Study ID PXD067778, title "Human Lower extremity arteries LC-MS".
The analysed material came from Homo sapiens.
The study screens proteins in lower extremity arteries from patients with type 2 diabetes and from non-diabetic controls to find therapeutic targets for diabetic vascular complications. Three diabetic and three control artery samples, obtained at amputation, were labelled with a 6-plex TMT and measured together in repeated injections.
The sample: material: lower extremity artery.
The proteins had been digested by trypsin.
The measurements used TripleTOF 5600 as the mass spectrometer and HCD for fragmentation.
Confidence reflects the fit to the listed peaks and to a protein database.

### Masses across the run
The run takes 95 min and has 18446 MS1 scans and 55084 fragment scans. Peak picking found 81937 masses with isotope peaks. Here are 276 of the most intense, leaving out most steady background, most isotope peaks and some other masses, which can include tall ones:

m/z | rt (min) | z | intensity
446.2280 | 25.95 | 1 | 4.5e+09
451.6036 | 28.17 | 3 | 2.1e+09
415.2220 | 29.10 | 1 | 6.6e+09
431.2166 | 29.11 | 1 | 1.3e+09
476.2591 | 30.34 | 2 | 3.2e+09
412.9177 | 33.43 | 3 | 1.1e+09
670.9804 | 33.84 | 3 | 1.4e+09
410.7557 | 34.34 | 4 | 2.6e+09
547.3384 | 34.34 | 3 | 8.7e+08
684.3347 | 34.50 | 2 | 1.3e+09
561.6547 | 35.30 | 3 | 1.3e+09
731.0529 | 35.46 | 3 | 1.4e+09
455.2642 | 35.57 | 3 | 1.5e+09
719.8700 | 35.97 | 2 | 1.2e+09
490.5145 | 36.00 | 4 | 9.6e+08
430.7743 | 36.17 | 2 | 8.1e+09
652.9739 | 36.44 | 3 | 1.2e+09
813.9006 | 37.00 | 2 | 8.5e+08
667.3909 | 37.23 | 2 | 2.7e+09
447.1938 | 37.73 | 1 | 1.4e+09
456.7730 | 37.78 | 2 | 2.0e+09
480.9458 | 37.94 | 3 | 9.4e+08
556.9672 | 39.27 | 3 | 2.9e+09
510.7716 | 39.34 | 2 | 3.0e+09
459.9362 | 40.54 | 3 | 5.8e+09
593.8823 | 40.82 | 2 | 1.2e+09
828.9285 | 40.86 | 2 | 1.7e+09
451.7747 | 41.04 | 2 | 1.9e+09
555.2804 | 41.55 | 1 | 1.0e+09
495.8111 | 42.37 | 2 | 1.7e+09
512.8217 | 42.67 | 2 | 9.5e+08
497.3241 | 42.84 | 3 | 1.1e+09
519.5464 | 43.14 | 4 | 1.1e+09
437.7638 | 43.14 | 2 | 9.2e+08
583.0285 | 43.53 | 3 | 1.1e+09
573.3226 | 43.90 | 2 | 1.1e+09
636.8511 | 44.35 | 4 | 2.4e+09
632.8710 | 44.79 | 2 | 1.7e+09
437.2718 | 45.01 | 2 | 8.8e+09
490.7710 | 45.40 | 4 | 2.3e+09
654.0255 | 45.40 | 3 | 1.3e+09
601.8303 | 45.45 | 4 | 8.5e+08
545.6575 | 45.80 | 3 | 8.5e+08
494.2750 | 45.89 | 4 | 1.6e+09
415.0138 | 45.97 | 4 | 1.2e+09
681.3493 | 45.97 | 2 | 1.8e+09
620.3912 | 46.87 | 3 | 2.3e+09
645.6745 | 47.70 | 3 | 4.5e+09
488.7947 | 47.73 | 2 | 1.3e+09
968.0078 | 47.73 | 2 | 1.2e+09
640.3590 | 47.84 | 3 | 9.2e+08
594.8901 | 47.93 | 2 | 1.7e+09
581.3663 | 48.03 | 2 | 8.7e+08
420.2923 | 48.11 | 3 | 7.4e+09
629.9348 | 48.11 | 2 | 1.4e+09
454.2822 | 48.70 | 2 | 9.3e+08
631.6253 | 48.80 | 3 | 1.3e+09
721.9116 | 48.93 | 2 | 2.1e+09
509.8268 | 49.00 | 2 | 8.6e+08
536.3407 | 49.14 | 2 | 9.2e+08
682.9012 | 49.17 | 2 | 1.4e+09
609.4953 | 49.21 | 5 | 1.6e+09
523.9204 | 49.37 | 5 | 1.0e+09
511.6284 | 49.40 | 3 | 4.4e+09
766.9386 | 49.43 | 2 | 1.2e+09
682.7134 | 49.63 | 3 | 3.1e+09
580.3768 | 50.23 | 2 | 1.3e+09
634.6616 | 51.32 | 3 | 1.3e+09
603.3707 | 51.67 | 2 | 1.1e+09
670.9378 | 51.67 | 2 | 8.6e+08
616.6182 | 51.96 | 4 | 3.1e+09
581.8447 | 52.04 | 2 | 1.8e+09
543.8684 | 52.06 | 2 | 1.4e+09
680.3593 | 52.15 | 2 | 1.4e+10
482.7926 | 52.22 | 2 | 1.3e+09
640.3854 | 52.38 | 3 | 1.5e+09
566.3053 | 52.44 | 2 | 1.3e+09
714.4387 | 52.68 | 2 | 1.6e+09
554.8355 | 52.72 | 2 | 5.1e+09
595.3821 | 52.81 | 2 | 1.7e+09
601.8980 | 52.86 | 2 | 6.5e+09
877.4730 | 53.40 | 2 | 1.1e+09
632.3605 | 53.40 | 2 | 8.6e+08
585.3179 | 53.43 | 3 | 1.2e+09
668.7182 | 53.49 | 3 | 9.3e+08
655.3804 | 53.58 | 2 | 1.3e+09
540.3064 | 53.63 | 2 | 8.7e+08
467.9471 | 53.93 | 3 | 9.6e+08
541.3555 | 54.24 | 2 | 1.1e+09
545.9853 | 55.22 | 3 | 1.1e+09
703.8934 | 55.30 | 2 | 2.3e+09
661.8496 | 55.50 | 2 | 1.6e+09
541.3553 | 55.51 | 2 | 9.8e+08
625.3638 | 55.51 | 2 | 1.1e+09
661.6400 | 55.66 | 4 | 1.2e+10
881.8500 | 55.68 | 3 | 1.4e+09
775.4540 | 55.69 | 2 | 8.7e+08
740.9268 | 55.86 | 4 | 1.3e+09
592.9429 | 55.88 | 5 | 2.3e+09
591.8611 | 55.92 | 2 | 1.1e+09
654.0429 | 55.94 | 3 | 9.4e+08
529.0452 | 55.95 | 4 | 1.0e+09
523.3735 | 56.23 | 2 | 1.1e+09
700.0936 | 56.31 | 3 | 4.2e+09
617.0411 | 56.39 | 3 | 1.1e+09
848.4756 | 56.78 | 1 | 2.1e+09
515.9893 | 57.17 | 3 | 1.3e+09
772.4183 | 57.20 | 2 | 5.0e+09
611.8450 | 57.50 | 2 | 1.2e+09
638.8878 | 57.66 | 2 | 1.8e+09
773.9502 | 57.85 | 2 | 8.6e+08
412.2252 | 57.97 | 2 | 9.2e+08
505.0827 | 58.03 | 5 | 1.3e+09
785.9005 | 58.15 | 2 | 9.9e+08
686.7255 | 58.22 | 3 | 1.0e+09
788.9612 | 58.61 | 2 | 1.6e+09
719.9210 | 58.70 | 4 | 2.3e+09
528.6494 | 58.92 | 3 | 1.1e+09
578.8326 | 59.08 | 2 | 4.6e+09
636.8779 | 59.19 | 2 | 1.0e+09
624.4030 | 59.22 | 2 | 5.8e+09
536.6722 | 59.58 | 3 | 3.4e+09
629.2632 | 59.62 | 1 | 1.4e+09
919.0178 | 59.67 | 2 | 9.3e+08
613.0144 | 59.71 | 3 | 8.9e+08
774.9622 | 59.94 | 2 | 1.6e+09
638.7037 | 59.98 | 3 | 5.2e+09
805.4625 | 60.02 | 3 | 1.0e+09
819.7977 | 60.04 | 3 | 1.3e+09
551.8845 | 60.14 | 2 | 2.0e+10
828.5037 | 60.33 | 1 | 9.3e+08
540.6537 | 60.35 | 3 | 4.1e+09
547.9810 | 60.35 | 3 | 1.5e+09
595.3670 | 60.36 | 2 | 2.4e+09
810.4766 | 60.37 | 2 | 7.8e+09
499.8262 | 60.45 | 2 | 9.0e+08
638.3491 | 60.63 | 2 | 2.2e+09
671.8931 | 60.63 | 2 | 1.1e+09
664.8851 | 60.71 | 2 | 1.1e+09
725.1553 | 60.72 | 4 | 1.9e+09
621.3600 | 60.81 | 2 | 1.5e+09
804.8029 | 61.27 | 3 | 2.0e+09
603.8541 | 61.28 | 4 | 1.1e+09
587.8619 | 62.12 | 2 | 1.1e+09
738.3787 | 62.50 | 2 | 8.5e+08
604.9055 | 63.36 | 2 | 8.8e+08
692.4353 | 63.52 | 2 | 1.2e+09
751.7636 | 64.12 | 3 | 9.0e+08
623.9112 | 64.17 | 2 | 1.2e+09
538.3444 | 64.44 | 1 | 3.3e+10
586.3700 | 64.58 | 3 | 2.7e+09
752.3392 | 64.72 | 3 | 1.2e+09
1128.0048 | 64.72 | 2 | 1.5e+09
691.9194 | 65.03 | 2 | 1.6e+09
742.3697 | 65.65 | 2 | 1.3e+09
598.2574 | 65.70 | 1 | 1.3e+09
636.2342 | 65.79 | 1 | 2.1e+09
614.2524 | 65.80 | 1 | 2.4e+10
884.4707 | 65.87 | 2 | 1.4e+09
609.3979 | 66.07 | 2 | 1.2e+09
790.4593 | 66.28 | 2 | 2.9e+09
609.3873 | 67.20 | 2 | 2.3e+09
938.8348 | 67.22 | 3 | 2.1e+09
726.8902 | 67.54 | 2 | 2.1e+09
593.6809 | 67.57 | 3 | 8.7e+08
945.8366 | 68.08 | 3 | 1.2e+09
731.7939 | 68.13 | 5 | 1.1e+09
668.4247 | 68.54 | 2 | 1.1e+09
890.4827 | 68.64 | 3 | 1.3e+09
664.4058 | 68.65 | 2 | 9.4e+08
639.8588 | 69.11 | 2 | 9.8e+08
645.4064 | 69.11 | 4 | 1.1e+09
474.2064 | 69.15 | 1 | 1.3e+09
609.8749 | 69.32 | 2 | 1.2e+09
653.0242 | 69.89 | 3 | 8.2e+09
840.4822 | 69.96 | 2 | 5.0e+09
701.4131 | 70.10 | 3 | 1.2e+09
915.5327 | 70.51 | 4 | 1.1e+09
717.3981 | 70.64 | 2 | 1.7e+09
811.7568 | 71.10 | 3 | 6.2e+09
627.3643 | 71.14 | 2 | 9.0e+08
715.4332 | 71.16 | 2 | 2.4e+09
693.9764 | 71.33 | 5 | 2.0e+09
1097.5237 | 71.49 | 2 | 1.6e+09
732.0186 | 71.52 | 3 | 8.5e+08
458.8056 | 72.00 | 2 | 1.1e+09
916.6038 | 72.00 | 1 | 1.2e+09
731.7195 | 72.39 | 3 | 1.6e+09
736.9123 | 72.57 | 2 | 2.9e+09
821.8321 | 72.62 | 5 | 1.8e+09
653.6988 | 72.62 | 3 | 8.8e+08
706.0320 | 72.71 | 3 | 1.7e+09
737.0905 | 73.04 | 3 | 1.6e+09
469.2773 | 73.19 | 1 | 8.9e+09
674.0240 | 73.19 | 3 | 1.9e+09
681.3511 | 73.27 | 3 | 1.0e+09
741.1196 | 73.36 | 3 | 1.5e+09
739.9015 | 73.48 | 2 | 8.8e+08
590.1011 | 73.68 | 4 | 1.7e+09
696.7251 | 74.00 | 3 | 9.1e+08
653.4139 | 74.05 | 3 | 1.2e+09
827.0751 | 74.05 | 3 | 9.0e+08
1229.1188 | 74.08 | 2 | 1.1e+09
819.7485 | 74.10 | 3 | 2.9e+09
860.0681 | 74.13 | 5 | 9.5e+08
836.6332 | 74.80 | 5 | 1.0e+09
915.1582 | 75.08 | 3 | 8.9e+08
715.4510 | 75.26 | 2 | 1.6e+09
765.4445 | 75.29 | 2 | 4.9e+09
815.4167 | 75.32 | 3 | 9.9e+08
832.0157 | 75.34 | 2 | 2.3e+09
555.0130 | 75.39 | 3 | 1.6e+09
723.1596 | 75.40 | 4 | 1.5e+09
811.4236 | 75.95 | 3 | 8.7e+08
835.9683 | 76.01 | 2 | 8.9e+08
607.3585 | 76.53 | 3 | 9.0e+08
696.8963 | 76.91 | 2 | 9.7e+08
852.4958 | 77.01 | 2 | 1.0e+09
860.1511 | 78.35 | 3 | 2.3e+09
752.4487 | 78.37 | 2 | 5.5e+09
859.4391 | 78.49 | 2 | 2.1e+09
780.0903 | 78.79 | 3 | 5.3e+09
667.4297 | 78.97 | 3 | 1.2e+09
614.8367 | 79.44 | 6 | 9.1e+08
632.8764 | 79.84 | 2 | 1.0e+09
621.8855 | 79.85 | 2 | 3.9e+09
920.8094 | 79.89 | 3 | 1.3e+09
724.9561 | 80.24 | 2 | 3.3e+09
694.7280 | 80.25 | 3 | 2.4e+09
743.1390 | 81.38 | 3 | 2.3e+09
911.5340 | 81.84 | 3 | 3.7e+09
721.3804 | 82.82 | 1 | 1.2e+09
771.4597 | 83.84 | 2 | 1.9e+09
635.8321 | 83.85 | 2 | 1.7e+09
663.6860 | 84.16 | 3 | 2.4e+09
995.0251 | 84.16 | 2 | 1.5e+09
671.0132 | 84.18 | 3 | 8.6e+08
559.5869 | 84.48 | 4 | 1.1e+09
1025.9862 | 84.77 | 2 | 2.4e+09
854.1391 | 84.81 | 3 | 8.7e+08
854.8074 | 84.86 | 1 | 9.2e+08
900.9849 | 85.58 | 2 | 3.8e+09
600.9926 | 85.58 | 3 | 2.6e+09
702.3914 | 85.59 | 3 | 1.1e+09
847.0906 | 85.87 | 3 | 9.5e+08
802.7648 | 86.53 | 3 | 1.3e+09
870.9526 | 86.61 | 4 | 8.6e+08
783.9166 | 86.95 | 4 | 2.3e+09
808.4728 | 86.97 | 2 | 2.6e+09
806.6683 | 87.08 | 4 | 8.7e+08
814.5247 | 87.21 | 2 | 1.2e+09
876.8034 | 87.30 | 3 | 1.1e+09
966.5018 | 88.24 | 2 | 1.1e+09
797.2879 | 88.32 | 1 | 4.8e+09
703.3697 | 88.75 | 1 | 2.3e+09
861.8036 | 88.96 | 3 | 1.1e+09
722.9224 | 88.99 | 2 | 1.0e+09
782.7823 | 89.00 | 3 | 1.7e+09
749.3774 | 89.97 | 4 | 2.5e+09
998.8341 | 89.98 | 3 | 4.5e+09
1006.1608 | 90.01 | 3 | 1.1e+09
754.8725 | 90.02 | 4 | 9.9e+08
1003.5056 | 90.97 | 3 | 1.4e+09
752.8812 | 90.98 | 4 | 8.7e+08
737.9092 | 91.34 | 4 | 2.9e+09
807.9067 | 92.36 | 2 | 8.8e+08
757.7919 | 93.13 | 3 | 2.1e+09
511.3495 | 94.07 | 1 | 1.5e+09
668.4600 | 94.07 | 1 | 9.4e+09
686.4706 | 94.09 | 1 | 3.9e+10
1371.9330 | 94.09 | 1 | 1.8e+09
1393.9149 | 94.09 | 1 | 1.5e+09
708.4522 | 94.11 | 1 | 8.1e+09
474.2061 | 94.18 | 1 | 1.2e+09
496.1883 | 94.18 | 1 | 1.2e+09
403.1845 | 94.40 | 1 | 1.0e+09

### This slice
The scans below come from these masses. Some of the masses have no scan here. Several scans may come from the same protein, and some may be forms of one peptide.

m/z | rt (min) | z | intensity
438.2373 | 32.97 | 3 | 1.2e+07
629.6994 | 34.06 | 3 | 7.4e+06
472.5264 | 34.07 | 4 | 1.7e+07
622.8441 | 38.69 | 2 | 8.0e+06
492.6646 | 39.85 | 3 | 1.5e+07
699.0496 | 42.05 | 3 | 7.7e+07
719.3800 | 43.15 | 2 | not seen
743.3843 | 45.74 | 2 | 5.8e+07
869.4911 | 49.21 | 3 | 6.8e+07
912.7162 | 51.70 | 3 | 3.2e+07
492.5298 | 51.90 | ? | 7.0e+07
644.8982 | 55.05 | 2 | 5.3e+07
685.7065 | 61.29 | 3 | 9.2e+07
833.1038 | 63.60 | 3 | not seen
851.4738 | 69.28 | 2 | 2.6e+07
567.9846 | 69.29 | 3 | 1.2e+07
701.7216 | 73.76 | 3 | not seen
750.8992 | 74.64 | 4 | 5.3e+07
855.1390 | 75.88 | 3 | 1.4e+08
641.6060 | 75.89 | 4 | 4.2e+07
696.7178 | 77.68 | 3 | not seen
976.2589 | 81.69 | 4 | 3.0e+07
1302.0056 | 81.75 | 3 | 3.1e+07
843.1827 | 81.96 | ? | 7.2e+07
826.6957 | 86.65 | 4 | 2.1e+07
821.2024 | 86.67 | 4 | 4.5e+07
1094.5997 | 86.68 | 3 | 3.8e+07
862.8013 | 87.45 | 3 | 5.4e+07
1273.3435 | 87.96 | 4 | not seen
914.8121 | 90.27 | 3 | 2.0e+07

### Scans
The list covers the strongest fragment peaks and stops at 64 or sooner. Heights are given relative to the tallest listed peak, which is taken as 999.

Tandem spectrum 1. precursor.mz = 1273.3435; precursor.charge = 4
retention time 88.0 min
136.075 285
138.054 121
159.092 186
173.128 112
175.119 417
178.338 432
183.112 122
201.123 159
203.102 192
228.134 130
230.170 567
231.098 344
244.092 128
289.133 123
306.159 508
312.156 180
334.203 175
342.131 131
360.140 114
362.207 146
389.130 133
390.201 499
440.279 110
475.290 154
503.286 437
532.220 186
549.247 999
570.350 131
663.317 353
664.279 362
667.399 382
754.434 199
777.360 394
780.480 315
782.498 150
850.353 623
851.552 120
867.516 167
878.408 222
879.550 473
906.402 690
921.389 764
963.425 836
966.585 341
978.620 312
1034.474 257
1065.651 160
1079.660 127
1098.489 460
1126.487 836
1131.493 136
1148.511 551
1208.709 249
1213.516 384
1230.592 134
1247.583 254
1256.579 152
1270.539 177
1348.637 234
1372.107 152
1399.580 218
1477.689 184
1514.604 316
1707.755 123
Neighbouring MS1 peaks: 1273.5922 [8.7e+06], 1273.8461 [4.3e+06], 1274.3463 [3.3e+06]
Peak identities: 175.119 y1, 306.159 y2, 549.247 y4, 664.279 y5, 850.353 y6, 921.389 y7, 1034.474 y8, 1148.511 y9, 1247.583 y10, 1348.637 y11, 1477.689 y12, 1707.755 y14, 390.201 b1, 503.286 b2, 663.317 b3, 777.360 b4, 906.402 b5, 963.425 b6, 1126.487 b7, 1213.516 b8, 1270.539 b9, 1399.580 b10, 1514.604 b11, 1372.107 b20++, 289.133 y2-NH3, 532.220 y4-NH3, 1131.493 y9-NH3, 362.207 a1, 475.290 a2, 878.408 a5, 1098.489 a7, 173.128 int VT-CO, 183.112 int VT-H2O, 201.123 int VT, 203.102 int TE-CO, 228.134 int NL, 231.098 int TE, 244.092 int NE, 342.131 int TEE-H2O, 360.140 int TEE, 389.130 int SGED, 667.399 int PPK[TMT6plex]D, 780.480 int PPK[TMT6plex]DL, 782.498 int PK[TMT6plex]DLV, 879.550 int PPK[TMT6plex]DLV, 136.075 immonium Y, 159.092 immonium W, 230.170 cleaved tag
Top candidate: [TMT6plex]-C[Carbamidomethyl]IC[Carbamidomethyl]NEGYSGEDC[Carbamidomethyl]SEVSPPK[TMT6plex]DLVVTEVTEETVNLAWDNEMR
Confidence in the match: 0.99
Other candidates: none in contention

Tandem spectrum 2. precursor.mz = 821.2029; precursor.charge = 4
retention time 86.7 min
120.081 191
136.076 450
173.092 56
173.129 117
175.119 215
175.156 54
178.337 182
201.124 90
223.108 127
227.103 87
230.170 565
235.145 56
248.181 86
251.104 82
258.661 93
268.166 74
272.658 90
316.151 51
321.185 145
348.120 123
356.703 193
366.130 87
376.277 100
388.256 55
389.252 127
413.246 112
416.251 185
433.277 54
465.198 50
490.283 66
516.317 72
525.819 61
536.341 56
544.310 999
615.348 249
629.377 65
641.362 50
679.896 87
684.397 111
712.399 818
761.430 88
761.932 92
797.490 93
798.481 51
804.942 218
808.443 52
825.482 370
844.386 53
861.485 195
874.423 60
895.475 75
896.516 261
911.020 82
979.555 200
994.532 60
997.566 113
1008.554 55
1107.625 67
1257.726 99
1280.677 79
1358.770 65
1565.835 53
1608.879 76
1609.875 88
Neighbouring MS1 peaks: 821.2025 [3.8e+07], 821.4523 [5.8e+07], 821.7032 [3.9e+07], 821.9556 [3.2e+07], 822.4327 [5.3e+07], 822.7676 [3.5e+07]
Peak identities: 175.119 y1, 389.252 y3, 615.348 y5, 536.341 y7++, 1257.726 y9, 629.377 y9++, 1358.770 y10, 679.896 y10++, 761.430 y11++, 1608.879 y12, 804.942 y12++, 861.485 y13++, 911.020 y14++, 416.251 b1, 544.310 b2, 641.362 b3, 712.399 b4, 825.482 b5, 896.516 b6, 997.566 b7, 979.555 b7-H2O, 1280.677 b10-H2O, 388.256 a1, 516.317 a2, 797.490 a5, 173.092 int AT, 173.129 int TV-CO, 201.124 int TV, 223.108 int SY-CO, 227.103 int PE, 251.104 int SY, 316.151 int TVD, 348.120 int DSY-H2O, 366.130 int DSY, 465.198 int VDSY, 136.076 immonium Y, 230.170 cleaved tag, 761.932 y11++ isotope, 1609.875 y12 isotope
Top candidate: [TMT6plex]-WQPAIATVDSYVISYTGEK[TMT6plex]VPEITR
Confidence in the match: 0.99
Other candidates: none in contention

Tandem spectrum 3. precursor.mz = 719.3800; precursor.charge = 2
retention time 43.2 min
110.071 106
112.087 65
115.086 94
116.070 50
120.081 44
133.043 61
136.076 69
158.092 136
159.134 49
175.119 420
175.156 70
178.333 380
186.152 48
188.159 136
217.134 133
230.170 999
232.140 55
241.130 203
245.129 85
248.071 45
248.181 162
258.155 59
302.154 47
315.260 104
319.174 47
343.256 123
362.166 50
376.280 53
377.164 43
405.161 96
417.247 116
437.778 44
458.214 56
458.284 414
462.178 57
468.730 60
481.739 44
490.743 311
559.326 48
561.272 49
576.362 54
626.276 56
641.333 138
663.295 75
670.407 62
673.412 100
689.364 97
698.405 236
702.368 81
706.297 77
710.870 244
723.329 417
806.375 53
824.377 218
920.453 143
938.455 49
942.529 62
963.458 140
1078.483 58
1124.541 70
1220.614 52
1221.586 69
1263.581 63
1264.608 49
Peak identities: 175.119 y1, 232.140 y2, 319.174 y3, 626.276 y5, 723.329 y6, 362.166 y6++, 490.743 y8++, 343.256 b1, 458.284 b2, 559.326 b3, 158.092 y1-NH3, 462.178 y4-NH3, 706.297 y6-NH3, 963.458 y8-NH3, 481.739 y8-H2O++, 1078.483 y9-NH3, 698.405 b4-NH3, 942.529 b6-NH3, 315.260 a1, 710.870 p-NH3++, 405.161 int PFC[Carbamidomethyl], 112.087 immonium R-NH3, 120.081 immonium F, 133.043 immonium C(cam), 230.170 cleaved tag
Top candidate: [TMT6plex]-LDTRPFC[Carbamidomethyl]SGR
Confidence in the match: 0.99
Other candidates: none in contention

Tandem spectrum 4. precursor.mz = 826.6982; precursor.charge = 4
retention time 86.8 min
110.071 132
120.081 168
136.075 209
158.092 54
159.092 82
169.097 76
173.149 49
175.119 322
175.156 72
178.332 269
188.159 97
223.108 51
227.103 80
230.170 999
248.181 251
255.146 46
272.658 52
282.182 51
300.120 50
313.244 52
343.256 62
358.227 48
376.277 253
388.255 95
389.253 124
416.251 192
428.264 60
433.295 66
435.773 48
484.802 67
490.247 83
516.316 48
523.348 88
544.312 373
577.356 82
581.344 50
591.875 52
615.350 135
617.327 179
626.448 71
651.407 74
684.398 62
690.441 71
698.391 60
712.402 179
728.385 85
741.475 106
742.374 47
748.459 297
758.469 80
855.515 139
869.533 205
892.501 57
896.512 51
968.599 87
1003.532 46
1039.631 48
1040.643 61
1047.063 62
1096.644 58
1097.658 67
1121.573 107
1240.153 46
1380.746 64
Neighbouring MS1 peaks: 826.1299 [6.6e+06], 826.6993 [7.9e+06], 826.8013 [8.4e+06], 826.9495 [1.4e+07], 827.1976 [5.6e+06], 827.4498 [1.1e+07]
Peak identities: none
Top candidate: none found

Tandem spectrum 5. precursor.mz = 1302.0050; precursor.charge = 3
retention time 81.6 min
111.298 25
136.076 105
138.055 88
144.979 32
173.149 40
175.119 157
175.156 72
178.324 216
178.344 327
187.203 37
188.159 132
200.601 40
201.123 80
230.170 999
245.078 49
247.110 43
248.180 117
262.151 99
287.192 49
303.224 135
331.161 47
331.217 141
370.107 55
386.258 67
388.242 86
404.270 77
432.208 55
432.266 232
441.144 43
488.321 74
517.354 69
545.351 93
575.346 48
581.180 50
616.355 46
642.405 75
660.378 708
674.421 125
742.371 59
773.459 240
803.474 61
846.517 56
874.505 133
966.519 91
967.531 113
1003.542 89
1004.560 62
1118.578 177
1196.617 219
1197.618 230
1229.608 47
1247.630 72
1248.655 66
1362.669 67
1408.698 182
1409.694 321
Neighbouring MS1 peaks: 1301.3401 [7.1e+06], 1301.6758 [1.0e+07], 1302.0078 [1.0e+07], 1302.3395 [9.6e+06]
Peak identities: 175.119 y1, 262.151 y2, 488.321 y4, 575.346 y5, 674.421 y6, 803.474 y7, 966.519 y8, 1196.617 y10, 1408.698 y12, 331.217 b1, 432.266 b2, 545.351 b3, 660.378 b4, 773.459 b5, 874.505 b6, 1003.542 b7, 1118.578 b8, 1247.630 b9, 1229.608 b9-H2O, 303.224 a1, 404.270 a2, 517.354 a3, 846.517 a6, 201.123 int SI, 245.078 int ED, 136.076 immonium Y, 230.170 cleaved tag, 1197.618 y10 isotope, 1409.694 y12 isotope
Top candidate: [TMT6plex]-TTIDLTEDENQYSIGNLK[TMT6plex]PDTEYEVSLISR as its M+2 isotope
Confidence in the match: 0.70
Other candidates: [TMT6plex]-TTIDLTEDEN[Deamidated]QYSIGNLK[TMT6plex]PDTEYEVSLISR as its M+1 isotope [0.20]; [TMT6plex]-TTIDLTEDENQYSIGN[Deamidated]LK[TMT6plex]PDTEYEVSLISR as its M+1 isotope [0.05]
Either deamidation, or the instrument picked a heavier isotope.

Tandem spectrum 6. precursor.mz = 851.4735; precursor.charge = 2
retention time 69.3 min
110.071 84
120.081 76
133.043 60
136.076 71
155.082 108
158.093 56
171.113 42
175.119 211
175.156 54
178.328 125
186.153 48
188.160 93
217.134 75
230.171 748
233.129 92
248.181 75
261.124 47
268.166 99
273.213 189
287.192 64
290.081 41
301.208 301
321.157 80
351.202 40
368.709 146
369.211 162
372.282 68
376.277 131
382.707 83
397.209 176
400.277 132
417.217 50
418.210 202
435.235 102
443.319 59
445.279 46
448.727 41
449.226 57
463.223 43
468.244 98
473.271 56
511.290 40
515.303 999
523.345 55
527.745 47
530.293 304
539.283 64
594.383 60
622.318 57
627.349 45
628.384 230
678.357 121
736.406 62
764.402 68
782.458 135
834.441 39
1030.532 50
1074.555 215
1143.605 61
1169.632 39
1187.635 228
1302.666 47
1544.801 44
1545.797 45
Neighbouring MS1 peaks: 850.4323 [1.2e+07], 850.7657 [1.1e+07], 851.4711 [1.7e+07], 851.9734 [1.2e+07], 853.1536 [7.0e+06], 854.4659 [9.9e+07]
Peak identities: 175.119 y1, 435.235 y3, 678.357 y6, 1074.555 y10, 1187.635 y11, 1302.666 y12, 301.208 b1, 400.277 b2, 515.303 b3, 628.384 b4, 782.458 b6, 158.093 y1-NH3, 321.157 y2-NH3, 418.210 y3-NH3, 1169.632 y11-H2O, 273.213 a1, 372.282 a2, 155.082 int PG, 171.113 int GL, 233.129 int PY-CO, 261.124 int PY, 268.166 int IPG, 397.209 int PGLE, 468.244 int PGLEA, 539.283 int PGLEAA, 136.076 immonium Y, 230.171 cleaved tag
Top candidate: [TMT6plex]-AVDIPGLEAATPYR
Confidence in the match: 0.99
Other candidates: none in contention
Apparently also in the isolation window: [TMT6plex]-GWGPHC[Carbamidomethyl]EIC[Carbamidomethyl]PFQGTVAFK[TMT6plex] [z=3] - 376.277 y1, 473.271 b2, 523.345 y2, 530.293 b3, 594.383 y3, 627.349 b4, 764.402 b5

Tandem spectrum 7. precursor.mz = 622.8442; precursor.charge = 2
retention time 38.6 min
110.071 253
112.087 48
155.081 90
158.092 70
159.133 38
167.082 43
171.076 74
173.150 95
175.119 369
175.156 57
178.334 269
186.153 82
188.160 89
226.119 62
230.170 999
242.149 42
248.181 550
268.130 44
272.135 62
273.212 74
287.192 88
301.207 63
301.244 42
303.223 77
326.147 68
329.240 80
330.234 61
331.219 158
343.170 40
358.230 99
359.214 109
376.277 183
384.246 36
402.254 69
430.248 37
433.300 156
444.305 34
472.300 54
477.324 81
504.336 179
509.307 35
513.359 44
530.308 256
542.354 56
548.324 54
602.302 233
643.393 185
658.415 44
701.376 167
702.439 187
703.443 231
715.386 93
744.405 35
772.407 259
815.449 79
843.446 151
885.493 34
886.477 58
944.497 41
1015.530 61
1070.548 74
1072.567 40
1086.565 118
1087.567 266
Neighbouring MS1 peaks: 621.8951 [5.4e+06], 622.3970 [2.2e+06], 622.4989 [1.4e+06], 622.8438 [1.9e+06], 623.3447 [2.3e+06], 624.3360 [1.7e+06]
Peak identities: 175.119 y1, 402.254 y3, 643.393 y6, 815.449 y8, 944.497 y9, 301.207 b1, 430.248 b2, 602.302 b4, 701.376 b5, 772.407 b6, 843.446 b7, 1070.548 b9, 158.092 y1-NH3, 272.135 y2-NH3, 273.212 a1, 112.087 immonium R-NH3, 230.170 cleaved tag
Top candidate: [TMT6plex]-AEGDVAALNR
Confidence in the match: 0.99
Other candidates: none in contention

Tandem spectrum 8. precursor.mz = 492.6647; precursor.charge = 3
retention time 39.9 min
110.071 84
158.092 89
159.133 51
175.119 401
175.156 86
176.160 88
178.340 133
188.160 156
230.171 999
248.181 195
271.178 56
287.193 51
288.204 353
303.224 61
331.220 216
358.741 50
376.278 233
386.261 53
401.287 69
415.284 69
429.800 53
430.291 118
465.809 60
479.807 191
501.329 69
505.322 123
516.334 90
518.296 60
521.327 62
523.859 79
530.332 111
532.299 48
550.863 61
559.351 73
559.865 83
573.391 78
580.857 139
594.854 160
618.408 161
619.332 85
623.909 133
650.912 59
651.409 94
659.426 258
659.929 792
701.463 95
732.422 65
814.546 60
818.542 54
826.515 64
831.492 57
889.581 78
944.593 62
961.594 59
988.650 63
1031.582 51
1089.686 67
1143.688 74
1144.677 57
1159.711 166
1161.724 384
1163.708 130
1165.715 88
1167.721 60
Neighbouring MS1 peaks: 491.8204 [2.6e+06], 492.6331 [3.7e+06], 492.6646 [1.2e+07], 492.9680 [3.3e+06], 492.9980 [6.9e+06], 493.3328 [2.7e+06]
Peak identities: 376.278 y1, 505.322 y2, 618.408 y3, 523.859 y5++, 573.391 y6++, 331.220 b1, 430.291 b2, 501.329 b3, 429.800 b4++, 550.863 b6++, 303.224 a1, 230.171 cleaved tag
Top candidate: [TMT6plex]-TVAK[TMT6plex]LEK[TMT6plex]
Confidence in the match: 0.90
Other candidates: none in contention

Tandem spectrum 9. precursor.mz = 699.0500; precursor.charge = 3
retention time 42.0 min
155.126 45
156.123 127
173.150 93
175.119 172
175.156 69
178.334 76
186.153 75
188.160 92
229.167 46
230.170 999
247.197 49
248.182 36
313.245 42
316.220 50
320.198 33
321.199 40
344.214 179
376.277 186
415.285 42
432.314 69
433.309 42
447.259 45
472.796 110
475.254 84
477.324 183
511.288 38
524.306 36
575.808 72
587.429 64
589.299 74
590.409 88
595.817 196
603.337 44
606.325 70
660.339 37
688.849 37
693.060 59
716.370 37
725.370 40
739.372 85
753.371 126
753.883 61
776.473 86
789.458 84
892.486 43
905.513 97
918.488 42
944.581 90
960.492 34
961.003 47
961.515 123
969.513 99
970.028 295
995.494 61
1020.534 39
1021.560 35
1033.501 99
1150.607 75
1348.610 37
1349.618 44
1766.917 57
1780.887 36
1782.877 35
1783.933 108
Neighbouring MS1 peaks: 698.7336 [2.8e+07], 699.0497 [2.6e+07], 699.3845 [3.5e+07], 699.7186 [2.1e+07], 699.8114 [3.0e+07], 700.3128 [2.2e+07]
Peak identities: 376.277 y1, 477.324 y2, 590.409 y3, 776.473 y5, 905.513 y6, 1020.534 y7, 344.214 b1, 475.254 b2, 589.299 b3, 595.817 b6++, 660.339 b7++, 688.849 b8++, 753.371 b9++, 316.220 a1, 447.259 a2, 230.170 cleaved tag
Top candidate: [TMT6plex]-NMNK[TMT6plex]EDEGEITK[TMT6plex]
Confidence in the match: 0.99
Other candidates: none in contention

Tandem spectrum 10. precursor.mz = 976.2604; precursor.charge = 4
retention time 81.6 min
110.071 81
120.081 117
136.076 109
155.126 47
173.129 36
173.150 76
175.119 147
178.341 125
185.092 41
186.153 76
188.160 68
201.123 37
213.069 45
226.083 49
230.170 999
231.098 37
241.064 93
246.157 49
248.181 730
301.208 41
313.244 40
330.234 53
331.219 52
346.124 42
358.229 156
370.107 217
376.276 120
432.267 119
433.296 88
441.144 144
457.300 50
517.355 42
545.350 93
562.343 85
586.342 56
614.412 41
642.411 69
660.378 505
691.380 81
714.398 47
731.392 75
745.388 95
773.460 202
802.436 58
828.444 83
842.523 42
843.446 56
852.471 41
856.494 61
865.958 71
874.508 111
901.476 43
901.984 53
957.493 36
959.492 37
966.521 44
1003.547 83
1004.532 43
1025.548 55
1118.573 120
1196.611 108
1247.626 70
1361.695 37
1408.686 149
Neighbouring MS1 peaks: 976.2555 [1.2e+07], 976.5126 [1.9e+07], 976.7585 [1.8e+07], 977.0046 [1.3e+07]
Peak identities: 175.119 y1, 966.521 y8, 1196.611 y10, 1408.686 y12, 1025.548 y16++, 331.219 b1, 432.267 b2, 545.350 b3, 660.378 b4, 773.460 b5, 874.508 b6, 1003.547 b7, 1118.573 b8, 1247.626 b9, 856.494 b6-H2O, 517.355 a3, 346.124 int TED, 642.411 int GNLK[TMT6plex], 136.076 immonium Y, 230.170 cleaved tag
Top candidate: [TMT6plex]-TTIDLTEDENQYSIGNLK[TMT6plex]PDTEYEVSLISR
Confidence in the match: 0.90
Other candidates: none in contention

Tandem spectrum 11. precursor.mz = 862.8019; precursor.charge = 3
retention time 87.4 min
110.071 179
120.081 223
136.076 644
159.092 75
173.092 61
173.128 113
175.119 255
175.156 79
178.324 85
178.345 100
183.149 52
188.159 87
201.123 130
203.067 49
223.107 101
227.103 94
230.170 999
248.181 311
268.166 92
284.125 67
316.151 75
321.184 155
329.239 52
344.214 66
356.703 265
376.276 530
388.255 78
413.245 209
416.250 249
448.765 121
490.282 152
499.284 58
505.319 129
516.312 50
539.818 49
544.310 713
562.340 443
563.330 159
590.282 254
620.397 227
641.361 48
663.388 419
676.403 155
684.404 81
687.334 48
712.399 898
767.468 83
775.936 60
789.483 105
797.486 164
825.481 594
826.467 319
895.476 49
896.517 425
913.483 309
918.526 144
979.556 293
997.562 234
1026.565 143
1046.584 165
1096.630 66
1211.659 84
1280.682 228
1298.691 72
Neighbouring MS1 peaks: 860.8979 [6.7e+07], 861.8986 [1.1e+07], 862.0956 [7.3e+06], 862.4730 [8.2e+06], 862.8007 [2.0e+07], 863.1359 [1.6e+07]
Against scan 2, the neutral mass is about 695.40 Da lighter. Shared peaks include scan 2's b1, b2, b3, b4, b5, b6 and b7. Moved by the same mass: scan 2's y9 to 562.340 (y3 here), y12 to 913.483 (y6 here).
Peak identities: 376.276 y1, 505.319 y2, 562.340 y3, 663.388 y4, 913.483 y6, 1026.565 y7, 416.250 b1, 544.310 b2, 641.361 b3, 712.399 b4, 825.481 b5, 896.517 b6, 997.562 b7, 1096.630 b8, 1211.659 b9, 1298.691 b10, 895.476 y6-H2O, 979.556 b7-H2O, 1280.682 b10-H2O, 388.255 a1, 516.312 a2, 684.404 a4, 797.486 a5, 173.092 int AT, 173.128 int TV-CO, 201.123 int TV, 203.067 int DS, 316.151 int TVD, 136.076 immonium Y, 159.092 immonium W, 230.170 cleaved tag
Top candidate: [TMT6plex]-WQPAIATVDSYVISYTGEK[TMT6plex]
Confidence in the match: 0.99
Other candidates: none in contention

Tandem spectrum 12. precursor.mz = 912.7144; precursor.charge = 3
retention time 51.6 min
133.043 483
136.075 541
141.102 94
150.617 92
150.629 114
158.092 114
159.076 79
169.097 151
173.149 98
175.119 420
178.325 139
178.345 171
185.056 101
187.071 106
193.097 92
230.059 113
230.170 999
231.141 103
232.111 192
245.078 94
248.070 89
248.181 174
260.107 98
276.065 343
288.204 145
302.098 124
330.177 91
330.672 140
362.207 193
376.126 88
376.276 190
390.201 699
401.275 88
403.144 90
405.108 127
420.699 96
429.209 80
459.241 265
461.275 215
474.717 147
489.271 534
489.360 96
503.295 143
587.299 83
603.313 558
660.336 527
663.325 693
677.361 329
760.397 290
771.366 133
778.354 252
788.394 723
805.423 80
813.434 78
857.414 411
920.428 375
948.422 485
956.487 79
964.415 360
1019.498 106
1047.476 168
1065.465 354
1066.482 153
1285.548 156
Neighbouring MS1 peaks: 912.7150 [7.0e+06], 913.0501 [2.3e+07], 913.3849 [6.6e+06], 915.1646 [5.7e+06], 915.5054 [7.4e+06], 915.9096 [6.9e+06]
Peak identities: 175.119 y1, 288.204 y2, 503.295 y4, 663.325 y5, 778.354 y6, 964.415 y8, 1065.465 y9, 1285.548 y11, 390.201 b1, 489.271 b2, 603.313 b3, 660.336 b4, 788.394 b5, 948.422 b6, 158.092 y1-NH3, 771.366 b5-NH3, 362.207 a1, 461.275 a2, 760.397 a5, 920.428 a6, 159.076 int TG, 187.071 int EG, 230.059 int C[Carbamidomethyl]S-H2O, 232.111 int C[Carbamidomethyl]V-CO, 245.078 int DE, 248.070 int C[Carbamidomethyl]S, 260.107 int C[Carbamidomethyl]V, 276.065 int C[Carbamidomethyl]D, 302.098 int DEG, 376.126 int C[Carbamidomethyl]SQ, 403.144 int TGED, 405.108 int C[Carbamidomethyl]DE, 133.043 immonium C(cam), 136.075 immonium Y, 230.170 cleaved tag
Top candidate: [TMT6plex]-C[Carbamidomethyl]VNGQC[Carbamidomethyl]VC[Carbamidomethyl]DEGYTGEDC[Carbamidomethyl]SQLR
Confidence in the match: 0.99
Other candidates: none in contention

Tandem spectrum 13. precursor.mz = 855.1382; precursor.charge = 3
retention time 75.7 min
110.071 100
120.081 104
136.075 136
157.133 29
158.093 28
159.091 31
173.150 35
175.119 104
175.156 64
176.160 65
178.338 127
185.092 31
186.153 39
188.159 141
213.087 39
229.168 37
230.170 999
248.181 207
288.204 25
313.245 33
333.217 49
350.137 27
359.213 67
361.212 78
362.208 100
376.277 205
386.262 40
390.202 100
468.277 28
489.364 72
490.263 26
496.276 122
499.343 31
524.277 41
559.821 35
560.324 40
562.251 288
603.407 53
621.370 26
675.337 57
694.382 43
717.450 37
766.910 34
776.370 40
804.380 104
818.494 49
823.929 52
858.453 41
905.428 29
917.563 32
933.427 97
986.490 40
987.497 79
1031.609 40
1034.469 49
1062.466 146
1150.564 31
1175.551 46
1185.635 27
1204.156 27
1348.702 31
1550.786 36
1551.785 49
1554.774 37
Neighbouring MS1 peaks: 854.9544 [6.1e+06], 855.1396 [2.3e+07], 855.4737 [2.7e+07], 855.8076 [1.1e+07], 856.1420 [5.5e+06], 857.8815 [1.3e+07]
Peak identities: 376.277 y1, 489.364 y2, 603.407 y3, 717.450 y4, 818.494 y5, 917.563 y6, 1031.609 y7, 390.202 b1, 562.251 b3, 675.337 b4, 804.380 b5, 933.427 b6, 1062.466 b7, 1175.551 b8, 766.910 b9++, 823.929 b10++, 362.208 a1, 905.428 a6, 1034.469 a7, 230.170 cleaved tag
Top candidate: [TMT6plex]-C[Carbamidomethyl]GDLEEELK[TMT6plex]NVTNNLK[TMT6plex]
Confidence in the match: 0.99
Other candidates: none in contention

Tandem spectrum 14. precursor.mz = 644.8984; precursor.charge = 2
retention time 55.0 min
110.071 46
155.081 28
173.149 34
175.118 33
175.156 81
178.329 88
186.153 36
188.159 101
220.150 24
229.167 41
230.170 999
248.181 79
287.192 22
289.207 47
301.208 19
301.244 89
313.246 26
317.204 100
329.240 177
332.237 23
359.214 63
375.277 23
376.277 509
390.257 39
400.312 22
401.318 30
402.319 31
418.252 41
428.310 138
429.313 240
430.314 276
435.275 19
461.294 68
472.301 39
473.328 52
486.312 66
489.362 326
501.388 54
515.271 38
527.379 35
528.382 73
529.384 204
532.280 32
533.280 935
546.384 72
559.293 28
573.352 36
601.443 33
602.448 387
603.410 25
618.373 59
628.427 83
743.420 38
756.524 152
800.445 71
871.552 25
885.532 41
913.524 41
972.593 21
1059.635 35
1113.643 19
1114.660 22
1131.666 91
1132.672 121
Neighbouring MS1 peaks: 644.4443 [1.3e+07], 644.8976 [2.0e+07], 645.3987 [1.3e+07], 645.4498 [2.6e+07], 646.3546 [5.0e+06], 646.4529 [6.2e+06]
Peak identities: 376.277 y1, 489.362 y2, 546.384 y3, 756.524 y5, 871.552 y6, 972.593 y7, 317.204 b1, 418.252 b2, 533.280 b3, 743.420 b5, 800.445 b6, 913.524 b7, 515.271 b3-H2O, 289.207 a1, 390.257 a2, 885.532 a7, 230.170 cleaved tag
Top candidate: [TMT6plex]-STDLPGLK[TMT6plex]
Confidence in the match: 0.98
Other candidates: none in contention

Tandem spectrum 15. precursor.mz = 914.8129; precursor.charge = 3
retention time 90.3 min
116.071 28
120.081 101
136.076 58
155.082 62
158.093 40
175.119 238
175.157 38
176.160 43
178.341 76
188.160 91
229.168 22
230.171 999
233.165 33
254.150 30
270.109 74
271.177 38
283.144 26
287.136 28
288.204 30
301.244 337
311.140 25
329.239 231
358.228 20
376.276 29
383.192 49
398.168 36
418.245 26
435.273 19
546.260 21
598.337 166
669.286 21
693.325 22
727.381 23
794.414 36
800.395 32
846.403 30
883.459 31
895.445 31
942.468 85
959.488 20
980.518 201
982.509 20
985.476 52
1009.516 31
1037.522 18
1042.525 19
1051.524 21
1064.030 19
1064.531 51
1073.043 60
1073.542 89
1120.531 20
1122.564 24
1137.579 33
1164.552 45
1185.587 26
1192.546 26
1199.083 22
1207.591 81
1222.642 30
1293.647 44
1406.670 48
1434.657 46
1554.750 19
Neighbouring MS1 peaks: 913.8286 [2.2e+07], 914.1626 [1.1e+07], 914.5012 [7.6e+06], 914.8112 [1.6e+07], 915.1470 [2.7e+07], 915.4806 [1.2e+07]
Peak identities: 175.119 y1, 288.204 y2, 435.273 y3, 727.381 y5, 883.459 y7, 980.518 y8, 1222.642 y10, 1073.043 y18++, 1207.591 y21++, 329.239 b1, 598.337 b4, 158.093 y1-NH3, 271.177 y2-NH3, 418.245 y3-NH3, 1064.030 y18-H2O++, 1064.531 y18-NH3++, 1199.083 y21-NH3++, 301.244 a1, 155.082 int PG, 254.150 int PGV, 270.109 int PGD, 283.144 int YF-CO, 311.140 int YF, 383.192 int EPGV, 398.168 int PGDQ, 693.325 int PGVEYF, 120.081 immonium F, 136.076 immonium Y, 230.171 cleaved tag, 1073.542 y18++ isotope
Top candidate: [TMT6plex]-VPGDQTSTIIQELEPGVEYFIR plus a sodium ion in place of a proton (+21.982 Da), site not determined
Confidence in the match: 0.40
Other candidates: none in contention

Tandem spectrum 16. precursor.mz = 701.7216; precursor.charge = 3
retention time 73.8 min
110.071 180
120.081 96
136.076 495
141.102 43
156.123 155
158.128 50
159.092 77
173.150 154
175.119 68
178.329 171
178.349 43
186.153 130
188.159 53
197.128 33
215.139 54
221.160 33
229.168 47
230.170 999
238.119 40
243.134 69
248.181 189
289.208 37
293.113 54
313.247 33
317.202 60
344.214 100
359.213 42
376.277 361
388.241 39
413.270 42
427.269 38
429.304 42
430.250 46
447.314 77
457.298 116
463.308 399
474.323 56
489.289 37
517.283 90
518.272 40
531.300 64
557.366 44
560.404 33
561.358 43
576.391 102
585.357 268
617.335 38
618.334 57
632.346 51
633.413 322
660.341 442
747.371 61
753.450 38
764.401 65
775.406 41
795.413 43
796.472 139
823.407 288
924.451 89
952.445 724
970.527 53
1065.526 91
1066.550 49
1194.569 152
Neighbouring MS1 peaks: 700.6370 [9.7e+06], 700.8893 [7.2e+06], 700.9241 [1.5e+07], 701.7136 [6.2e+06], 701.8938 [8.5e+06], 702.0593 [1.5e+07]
Peak identities: 376.277 y1, 463.308 y2, 576.391 y3, 633.413 y4, 796.472 y5, 359.213 b1, 430.250 b2, 531.300 b3, 660.341 b4, 823.407 b5, 952.445 b6, 1065.526 b7, 1194.569 b8, 632.346 a4, 795.413 a5, 924.451 a6, 215.139 int EI-CO, 243.134 int EI, 293.113 int EY, 136.076 immonium Y, 230.170 cleaved tag
Top candidate: [TMT6plex]-EATEYEIELYGISK[TMT6plex]
Confidence in the match: 0.90
Other candidates: none in contention

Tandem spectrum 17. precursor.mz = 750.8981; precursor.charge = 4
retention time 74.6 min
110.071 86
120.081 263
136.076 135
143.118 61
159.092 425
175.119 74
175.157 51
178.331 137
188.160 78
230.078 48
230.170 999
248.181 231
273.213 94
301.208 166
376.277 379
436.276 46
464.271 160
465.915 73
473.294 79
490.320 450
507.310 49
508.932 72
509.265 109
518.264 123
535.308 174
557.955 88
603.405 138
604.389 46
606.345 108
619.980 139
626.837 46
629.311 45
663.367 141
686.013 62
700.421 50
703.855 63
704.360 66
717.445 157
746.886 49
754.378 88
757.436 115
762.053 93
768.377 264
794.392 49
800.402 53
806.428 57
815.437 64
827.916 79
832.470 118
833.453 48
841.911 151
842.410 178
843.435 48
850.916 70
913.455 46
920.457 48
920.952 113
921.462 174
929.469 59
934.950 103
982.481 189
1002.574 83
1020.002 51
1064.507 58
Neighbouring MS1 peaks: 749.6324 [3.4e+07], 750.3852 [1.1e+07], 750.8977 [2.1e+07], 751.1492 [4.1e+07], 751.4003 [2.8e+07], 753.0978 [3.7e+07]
Peak identities: 376.277 y1, 490.320 y2, 603.405 y3, 717.445 y4, 832.470 y5, 1002.574 y7, 301.208 b1, 464.271 b2, 535.308 b3, 606.345 b4, 663.367 b5, 982.481 b8, 518.264 b12+++, 629.311 b14+++, 686.013 b16+++, 762.053 b18+++, 473.294 y2-NH3, 700.421 y4-NH3, 703.855 b11-NH3++, 768.377 b12-NH3++, 841.911 b13-NH3++, 934.950 b14-NH3++, 1020.002 b16-NH3++, 273.213 a1, 436.276 a2, 507.310 a3, 230.078 int DN, 120.081 immonium F, 136.076 immonium Y, 159.092 immonium W, 230.170 cleaved tag, 704.360 b11-NH3++ isotope, 842.410 b13-NH3++ isotope
Top candidate: [TMT6plex]-AYAAGFGDRREEFWLGLDNLNK[TMT6plex]
Confidence in the match: 0.99
Other candidates: none in contention

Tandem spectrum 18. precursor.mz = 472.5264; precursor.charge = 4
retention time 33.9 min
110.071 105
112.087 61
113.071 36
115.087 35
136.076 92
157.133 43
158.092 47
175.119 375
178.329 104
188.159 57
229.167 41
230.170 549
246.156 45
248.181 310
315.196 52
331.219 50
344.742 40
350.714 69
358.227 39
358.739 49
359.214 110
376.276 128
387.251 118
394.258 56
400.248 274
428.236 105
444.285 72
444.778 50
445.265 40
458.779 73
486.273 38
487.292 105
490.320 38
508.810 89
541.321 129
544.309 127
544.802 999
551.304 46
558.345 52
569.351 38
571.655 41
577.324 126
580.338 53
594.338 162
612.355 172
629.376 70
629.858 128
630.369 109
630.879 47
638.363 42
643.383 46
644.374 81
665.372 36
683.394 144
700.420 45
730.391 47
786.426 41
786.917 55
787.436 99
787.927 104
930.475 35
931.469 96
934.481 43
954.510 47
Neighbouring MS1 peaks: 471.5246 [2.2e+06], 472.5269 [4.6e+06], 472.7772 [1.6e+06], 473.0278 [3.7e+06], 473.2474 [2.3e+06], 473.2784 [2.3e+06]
Peak identities: 175.119 y1, 331.219 y2, 445.265 y3, 558.345 y4, 629.376 y5, 315.196 y5++, 700.420 y6, 350.714 y6++, 400.248 y7++, 486.273 y9++, 359.214 b1, 358.739 b2++, 394.258 b3++, 458.779 b4++, 487.292 b5++, 544.802 b6++, 594.338 b7++, 629.858 b8++, 665.372 b9++, 571.655 b12+++, 158.092 y1-NH3, 428.236 y3-NH3, 541.321 y4-NH3, 612.355 y5-NH3, 683.394 y6-NH3, 954.510 y9-NH3, 112.087 immonium R-NH3, 230.170 cleaved tag
Top candidate: [TMT6plex]-EK[TMT6plex]AEGDVAALNRR
Confidence in the match: 0.99
Other candidates: none in contention

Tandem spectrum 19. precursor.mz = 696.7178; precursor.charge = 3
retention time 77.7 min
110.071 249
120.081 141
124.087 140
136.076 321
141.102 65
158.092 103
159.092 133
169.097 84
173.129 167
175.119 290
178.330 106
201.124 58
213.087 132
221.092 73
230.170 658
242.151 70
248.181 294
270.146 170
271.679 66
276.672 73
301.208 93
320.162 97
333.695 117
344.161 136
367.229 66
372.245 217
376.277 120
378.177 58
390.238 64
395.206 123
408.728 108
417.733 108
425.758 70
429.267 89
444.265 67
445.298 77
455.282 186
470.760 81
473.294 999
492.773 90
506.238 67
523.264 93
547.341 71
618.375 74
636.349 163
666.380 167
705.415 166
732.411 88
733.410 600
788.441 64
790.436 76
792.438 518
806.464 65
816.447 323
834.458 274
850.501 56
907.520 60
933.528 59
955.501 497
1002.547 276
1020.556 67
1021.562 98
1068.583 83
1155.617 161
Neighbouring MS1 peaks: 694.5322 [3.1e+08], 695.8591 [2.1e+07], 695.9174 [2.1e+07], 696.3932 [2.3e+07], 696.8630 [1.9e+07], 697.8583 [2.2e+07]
Peak identities: 175.119 y1, 395.206 y3, 523.264 y4, 636.349 y5, 792.438 y7, 955.501 y8, 1068.583 y9, 1155.617 y10, 301.208 b1, 372.245 b2, 473.294 b3, 733.410 b5, 834.458 b6, 933.528 b7, 1020.556 b8, 158.092 y1-NH3, 378.177 y3-NH3, 506.238 y4-NH3, 455.282 b3-H2O, 816.447 b6-H2O, 1002.547 b8-H2O, 445.298 a3, 705.415 a5, 806.464 a6, 173.129 int TV-CO, 201.124 int TV, 221.092 int YG, 242.151 int IQ, 270.146 int ATP, 320.162 int YGV, 136.076 immonium Y, 230.170 cleaved tag
Top candidate: [TMT6plex]-AATPYTVSIYGVIQGYR
Confidence in the match: 0.99
Other candidates: none in contention

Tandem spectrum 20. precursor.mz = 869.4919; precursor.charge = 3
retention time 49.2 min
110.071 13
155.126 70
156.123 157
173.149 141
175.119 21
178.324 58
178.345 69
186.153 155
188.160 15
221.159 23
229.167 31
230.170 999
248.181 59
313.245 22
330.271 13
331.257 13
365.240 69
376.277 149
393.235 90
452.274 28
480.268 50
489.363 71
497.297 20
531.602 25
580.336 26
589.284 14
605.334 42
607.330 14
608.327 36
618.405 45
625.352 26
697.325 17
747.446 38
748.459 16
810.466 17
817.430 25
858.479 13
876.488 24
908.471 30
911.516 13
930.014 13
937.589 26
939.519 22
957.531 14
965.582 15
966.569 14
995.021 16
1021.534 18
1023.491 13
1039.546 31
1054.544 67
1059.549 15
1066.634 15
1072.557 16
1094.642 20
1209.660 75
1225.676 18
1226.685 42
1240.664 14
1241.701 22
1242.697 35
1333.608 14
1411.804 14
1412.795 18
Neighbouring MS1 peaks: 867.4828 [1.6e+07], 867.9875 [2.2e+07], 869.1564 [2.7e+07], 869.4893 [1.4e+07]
Peak identities: 376.277 y1, 489.363 y2, 618.405 y3, 747.446 y4, 876.488 y5, 1039.546 y6, 393.235 b1, 480.268 b2, 608.327 b3, 965.582 b4, 1094.642 b5, 1209.660 b6, 605.334 b6++, 930.014 b9++, 858.479 y5-H2O, 1021.534 y6-H2O, 365.240 a1, 452.274 a2, 580.336 a3, 937.589 a4, 1066.634 a5, 230.170 cleaved tag
Top candidate: [TMT6plex]-YSQK[TMT6plex]EDK[TMT6plex]YEEEIK[TMT6plex] as its M+1 isotope
Confidence in the match: 0.90
Other candidates: none in contention

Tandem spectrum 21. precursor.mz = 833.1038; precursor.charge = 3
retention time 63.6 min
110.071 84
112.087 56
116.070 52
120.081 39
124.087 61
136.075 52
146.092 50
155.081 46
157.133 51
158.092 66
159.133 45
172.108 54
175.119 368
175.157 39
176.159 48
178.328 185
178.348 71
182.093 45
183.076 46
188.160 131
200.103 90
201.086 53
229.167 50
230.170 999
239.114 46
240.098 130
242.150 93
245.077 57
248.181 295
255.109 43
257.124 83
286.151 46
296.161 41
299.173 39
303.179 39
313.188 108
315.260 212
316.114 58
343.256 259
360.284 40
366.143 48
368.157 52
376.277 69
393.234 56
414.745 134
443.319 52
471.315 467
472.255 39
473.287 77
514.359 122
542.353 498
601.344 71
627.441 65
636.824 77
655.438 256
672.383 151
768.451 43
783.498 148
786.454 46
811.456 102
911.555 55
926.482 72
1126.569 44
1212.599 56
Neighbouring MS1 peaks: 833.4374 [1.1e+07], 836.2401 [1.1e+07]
Peak identities: 175.119 y1, 303.179 y2, 473.287 y4, 601.344 y5, 672.383 y6, 414.745 y7++, 472.255 y8++, 636.824 y11++, 343.256 b1, 471.315 b2, 542.353 b3, 655.438 b4, 783.498 b5, 911.555 b6, 158.092 y1-NH3, 286.151 y2-NH3, 811.456 y7-NH3, 926.482 y8-NH3, 1126.569 y10-NH3, 315.260 a1, 443.319 a2, 514.359 a3, 627.441 a4, 172.108 int QA-CO, 183.076 int EA-H2O, 200.103 int QA, 201.086 int EA, 242.150 int LQ, 245.077 int DE, 257.124 int QQ, 299.173 int QGL, 313.188 int QAL, 316.114 int ADE, 112.087 immonium R-NH3, 230.170 cleaved tag
Top candidate: [TMT6plex]-IQALQQQADEAEDRAQGLQR
Confidence in the match: 0.99
Other candidates: none in contention

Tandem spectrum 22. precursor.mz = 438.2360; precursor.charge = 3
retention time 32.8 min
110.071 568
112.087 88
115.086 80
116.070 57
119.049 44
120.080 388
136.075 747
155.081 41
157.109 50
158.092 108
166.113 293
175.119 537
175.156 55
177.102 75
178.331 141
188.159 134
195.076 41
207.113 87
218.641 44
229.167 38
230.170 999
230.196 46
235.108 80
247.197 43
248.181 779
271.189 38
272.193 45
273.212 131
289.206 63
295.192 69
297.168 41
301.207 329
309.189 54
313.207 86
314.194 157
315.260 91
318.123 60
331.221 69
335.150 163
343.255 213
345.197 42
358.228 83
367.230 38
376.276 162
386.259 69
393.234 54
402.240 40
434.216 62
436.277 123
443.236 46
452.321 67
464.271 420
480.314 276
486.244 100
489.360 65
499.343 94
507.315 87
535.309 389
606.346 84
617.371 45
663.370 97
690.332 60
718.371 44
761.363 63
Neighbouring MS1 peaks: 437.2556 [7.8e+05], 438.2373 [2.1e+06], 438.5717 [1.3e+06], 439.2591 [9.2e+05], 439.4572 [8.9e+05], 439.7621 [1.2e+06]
Compared with scan 17, the neutral mass is about 1687.88 Da lighter. The peaks in common include scan 17's b1, b2, b3, b4 and b5.
Peak identities: 175.119 y1, 331.221 y2, 166.113 y2++, 301.207 b1, 464.271 b2, 535.309 b3, 606.346 b4, 663.370 b5, 157.109 y1-H2O, 158.092 y1-NH3, 313.207 y2-H2O, 314.194 y2-NH3, 486.244 y4-NH3, 690.332 y6-NH3, 761.363 y7-NH3, 273.212 a1, 436.277 a2, 507.315 a3, 207.113 int YA-CO, 235.108 int YA, 112.087 immonium R-NH3, 120.080 immonium F, 136.075 immonium Y, 230.170 cleaved tag
Top candidate: [TMT6plex]-AYAAGFGDRR
Confidence in the match: 0.99
Other candidates: none in contention

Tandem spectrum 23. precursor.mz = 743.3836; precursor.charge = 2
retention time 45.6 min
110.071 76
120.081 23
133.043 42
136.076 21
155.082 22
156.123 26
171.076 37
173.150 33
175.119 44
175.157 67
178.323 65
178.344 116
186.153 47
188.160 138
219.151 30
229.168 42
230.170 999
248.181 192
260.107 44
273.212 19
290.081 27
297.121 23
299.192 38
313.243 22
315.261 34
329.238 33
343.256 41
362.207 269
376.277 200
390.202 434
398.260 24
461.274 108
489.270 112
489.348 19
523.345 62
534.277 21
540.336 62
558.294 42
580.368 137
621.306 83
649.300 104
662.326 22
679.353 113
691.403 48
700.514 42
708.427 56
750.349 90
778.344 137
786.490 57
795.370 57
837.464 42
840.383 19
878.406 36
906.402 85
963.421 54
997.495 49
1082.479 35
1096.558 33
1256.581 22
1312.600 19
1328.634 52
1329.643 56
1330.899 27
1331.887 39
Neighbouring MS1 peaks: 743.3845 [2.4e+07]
Peak identities: 376.277 y1, 523.345 y2, 580.368 y3, 708.427 y4, 837.464 y5, 997.495 y6, 1096.558 y7, 390.202 b1, 489.270 b2, 649.300 b3, 778.344 b4, 906.402 b5, 963.421 b6, 691.403 y4-NH3, 362.207 a1, 461.274 a2, 621.306 a3, 750.349 a4, 878.406 a5, 120.081 immonium F, 133.043 immonium C(cam), 230.170 cleaved tag
Top candidate: [TMT6plex]-C[Carbamidomethyl]VC[Carbamidomethyl]EQGFK[TMT6plex]
Confidence in the match: 0.99
Other candidates: none in contention

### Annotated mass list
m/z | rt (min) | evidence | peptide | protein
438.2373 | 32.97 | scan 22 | [TMT6plex]-AYAAGFGDRR | TNC
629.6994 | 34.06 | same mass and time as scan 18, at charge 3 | [TMT6plex]-EK[TMT6plex]AEGDVAALNRR | TPM4
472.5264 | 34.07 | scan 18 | [TMT6plex]-EK[TMT6plex]AEGDVAALNRR | TPM4
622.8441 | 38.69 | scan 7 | [TMT6plex]-AEGDVAALNR | TPM4
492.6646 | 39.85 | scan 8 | [TMT6plex]-TVAK[TMT6plex]LEK[TMT6plex] | TPM4
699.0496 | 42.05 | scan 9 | [TMT6plex]-NMNK[TMT6plex]EDEGEITK[TMT6plex] | TNC
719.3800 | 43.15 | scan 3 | [TMT6plex]-LDTRPFC[Carbamidomethyl]SGR | TNC
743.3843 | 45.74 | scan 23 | [TMT6plex]-C[Carbamidomethyl]VC[Carbamidomethyl]EQGFK[TMT6plex] | TNC
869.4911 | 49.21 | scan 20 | [TMT6plex]-YSQK[TMT6plex]EDK[TMT6plex]YEEEIK[TMT6plex] as its M+1 isotope | TPM3
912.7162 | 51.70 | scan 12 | [TMT6plex]-C[Carbamidomethyl]VNGQC[Carbamidomethyl]VC[Carbamidomethyl]DEGYTGEDC[Carbamidomethyl]SQLR | TNC
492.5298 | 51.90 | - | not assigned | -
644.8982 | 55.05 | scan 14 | [TMT6plex]-STDLPGLK[TMT6plex] | TNC
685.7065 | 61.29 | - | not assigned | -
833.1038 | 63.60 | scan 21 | [TMT6plex]-IQALQQQADEAEDRAQGLQR | TPM4
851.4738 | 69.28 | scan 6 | [TMT6plex]-AVDIPGLEAATPYR | TNC
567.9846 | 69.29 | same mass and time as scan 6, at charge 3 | [TMT6plex]-AVDIPGLEAATPYR | TNC
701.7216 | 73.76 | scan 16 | [TMT6plex]-EATEYEIELYGISK[TMT6plex] | TNC
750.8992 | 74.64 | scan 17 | [TMT6plex]-AYAAGFGDRREEFWLGLDNLNK[TMT6plex] | TNC
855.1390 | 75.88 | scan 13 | [TMT6plex]-C[Carbamidomethyl]GDLEEELK[TMT6plex]NVTNNLK[TMT6plex] | TPM4
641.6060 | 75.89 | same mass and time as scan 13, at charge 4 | [TMT6plex]-C[Carbamidomethyl]GDLEEELK[TMT6plex]NVTNNLK[TMT6plex] | TPM4
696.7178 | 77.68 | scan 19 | [TMT6plex]-AATPYTVSIYGVIQGYR | TNC
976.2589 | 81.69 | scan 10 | [TMT6plex]-TTIDLTEDENQYSIGNLK[TMT6plex]PDTEYEVSLISR | TNC
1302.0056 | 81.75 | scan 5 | [TMT6plex]-TTIDLTEDENQYSIGNLK[TMT6plex]PDTEYEVSLISR as its M+2 isotope (uncertain) | TNC
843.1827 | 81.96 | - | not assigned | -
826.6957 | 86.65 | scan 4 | not assigned | -
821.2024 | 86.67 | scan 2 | [TMT6plex]-WQPAIATVDSYVISYTGEK[TMT6plex]VPEITR | TNC
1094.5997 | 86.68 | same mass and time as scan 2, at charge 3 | [TMT6plex]-WQPAIATVDSYVISYTGEK[TMT6plex]VPEITR | TNC
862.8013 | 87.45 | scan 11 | [TMT6plex]-WQPAIATVDSYVISYTGEK[TMT6plex] | TNC
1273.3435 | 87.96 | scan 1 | [TMT6plex]-C[Carbamidomethyl]IC[Carbamidomethyl]NEGYSGEDC[Carbamidomethyl]SEVSPPK[TMT6plex]DLVVTEVTEETVNLAWDNEMR | TNC
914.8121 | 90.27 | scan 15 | [TMT6plex]-VPGDQTSTIIQELEPGVEYFIR + a sodium ion in place of a proton (+21.982 Da) (site open) (only a guess) | TNC, if the peptide is right

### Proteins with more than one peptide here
- Scans 1, 2, 3, 5, 6, 9, 10, 11, 12, 14, 16, 17, 19, 22 and 23: 14 peptides of Tenascin (TNC, P24821). These scans cover residues 155-164, 418-438, 454-461, 609-648, 748-759, 847-876, 1136-1152, 1219-1226, 1401-1414, 1682-1695, 1819-1843 and 2042-2063 of its 2201 residues. Scan 15 may belong here too.
- Scans 7, 8, 13, 18 and 21: 5 peptides of Tropomyosin alpha-4 chain (TPM4, P67936). These scans cover residues 14-33, 43-55, 154-169 and 209-215 of its 248 residues.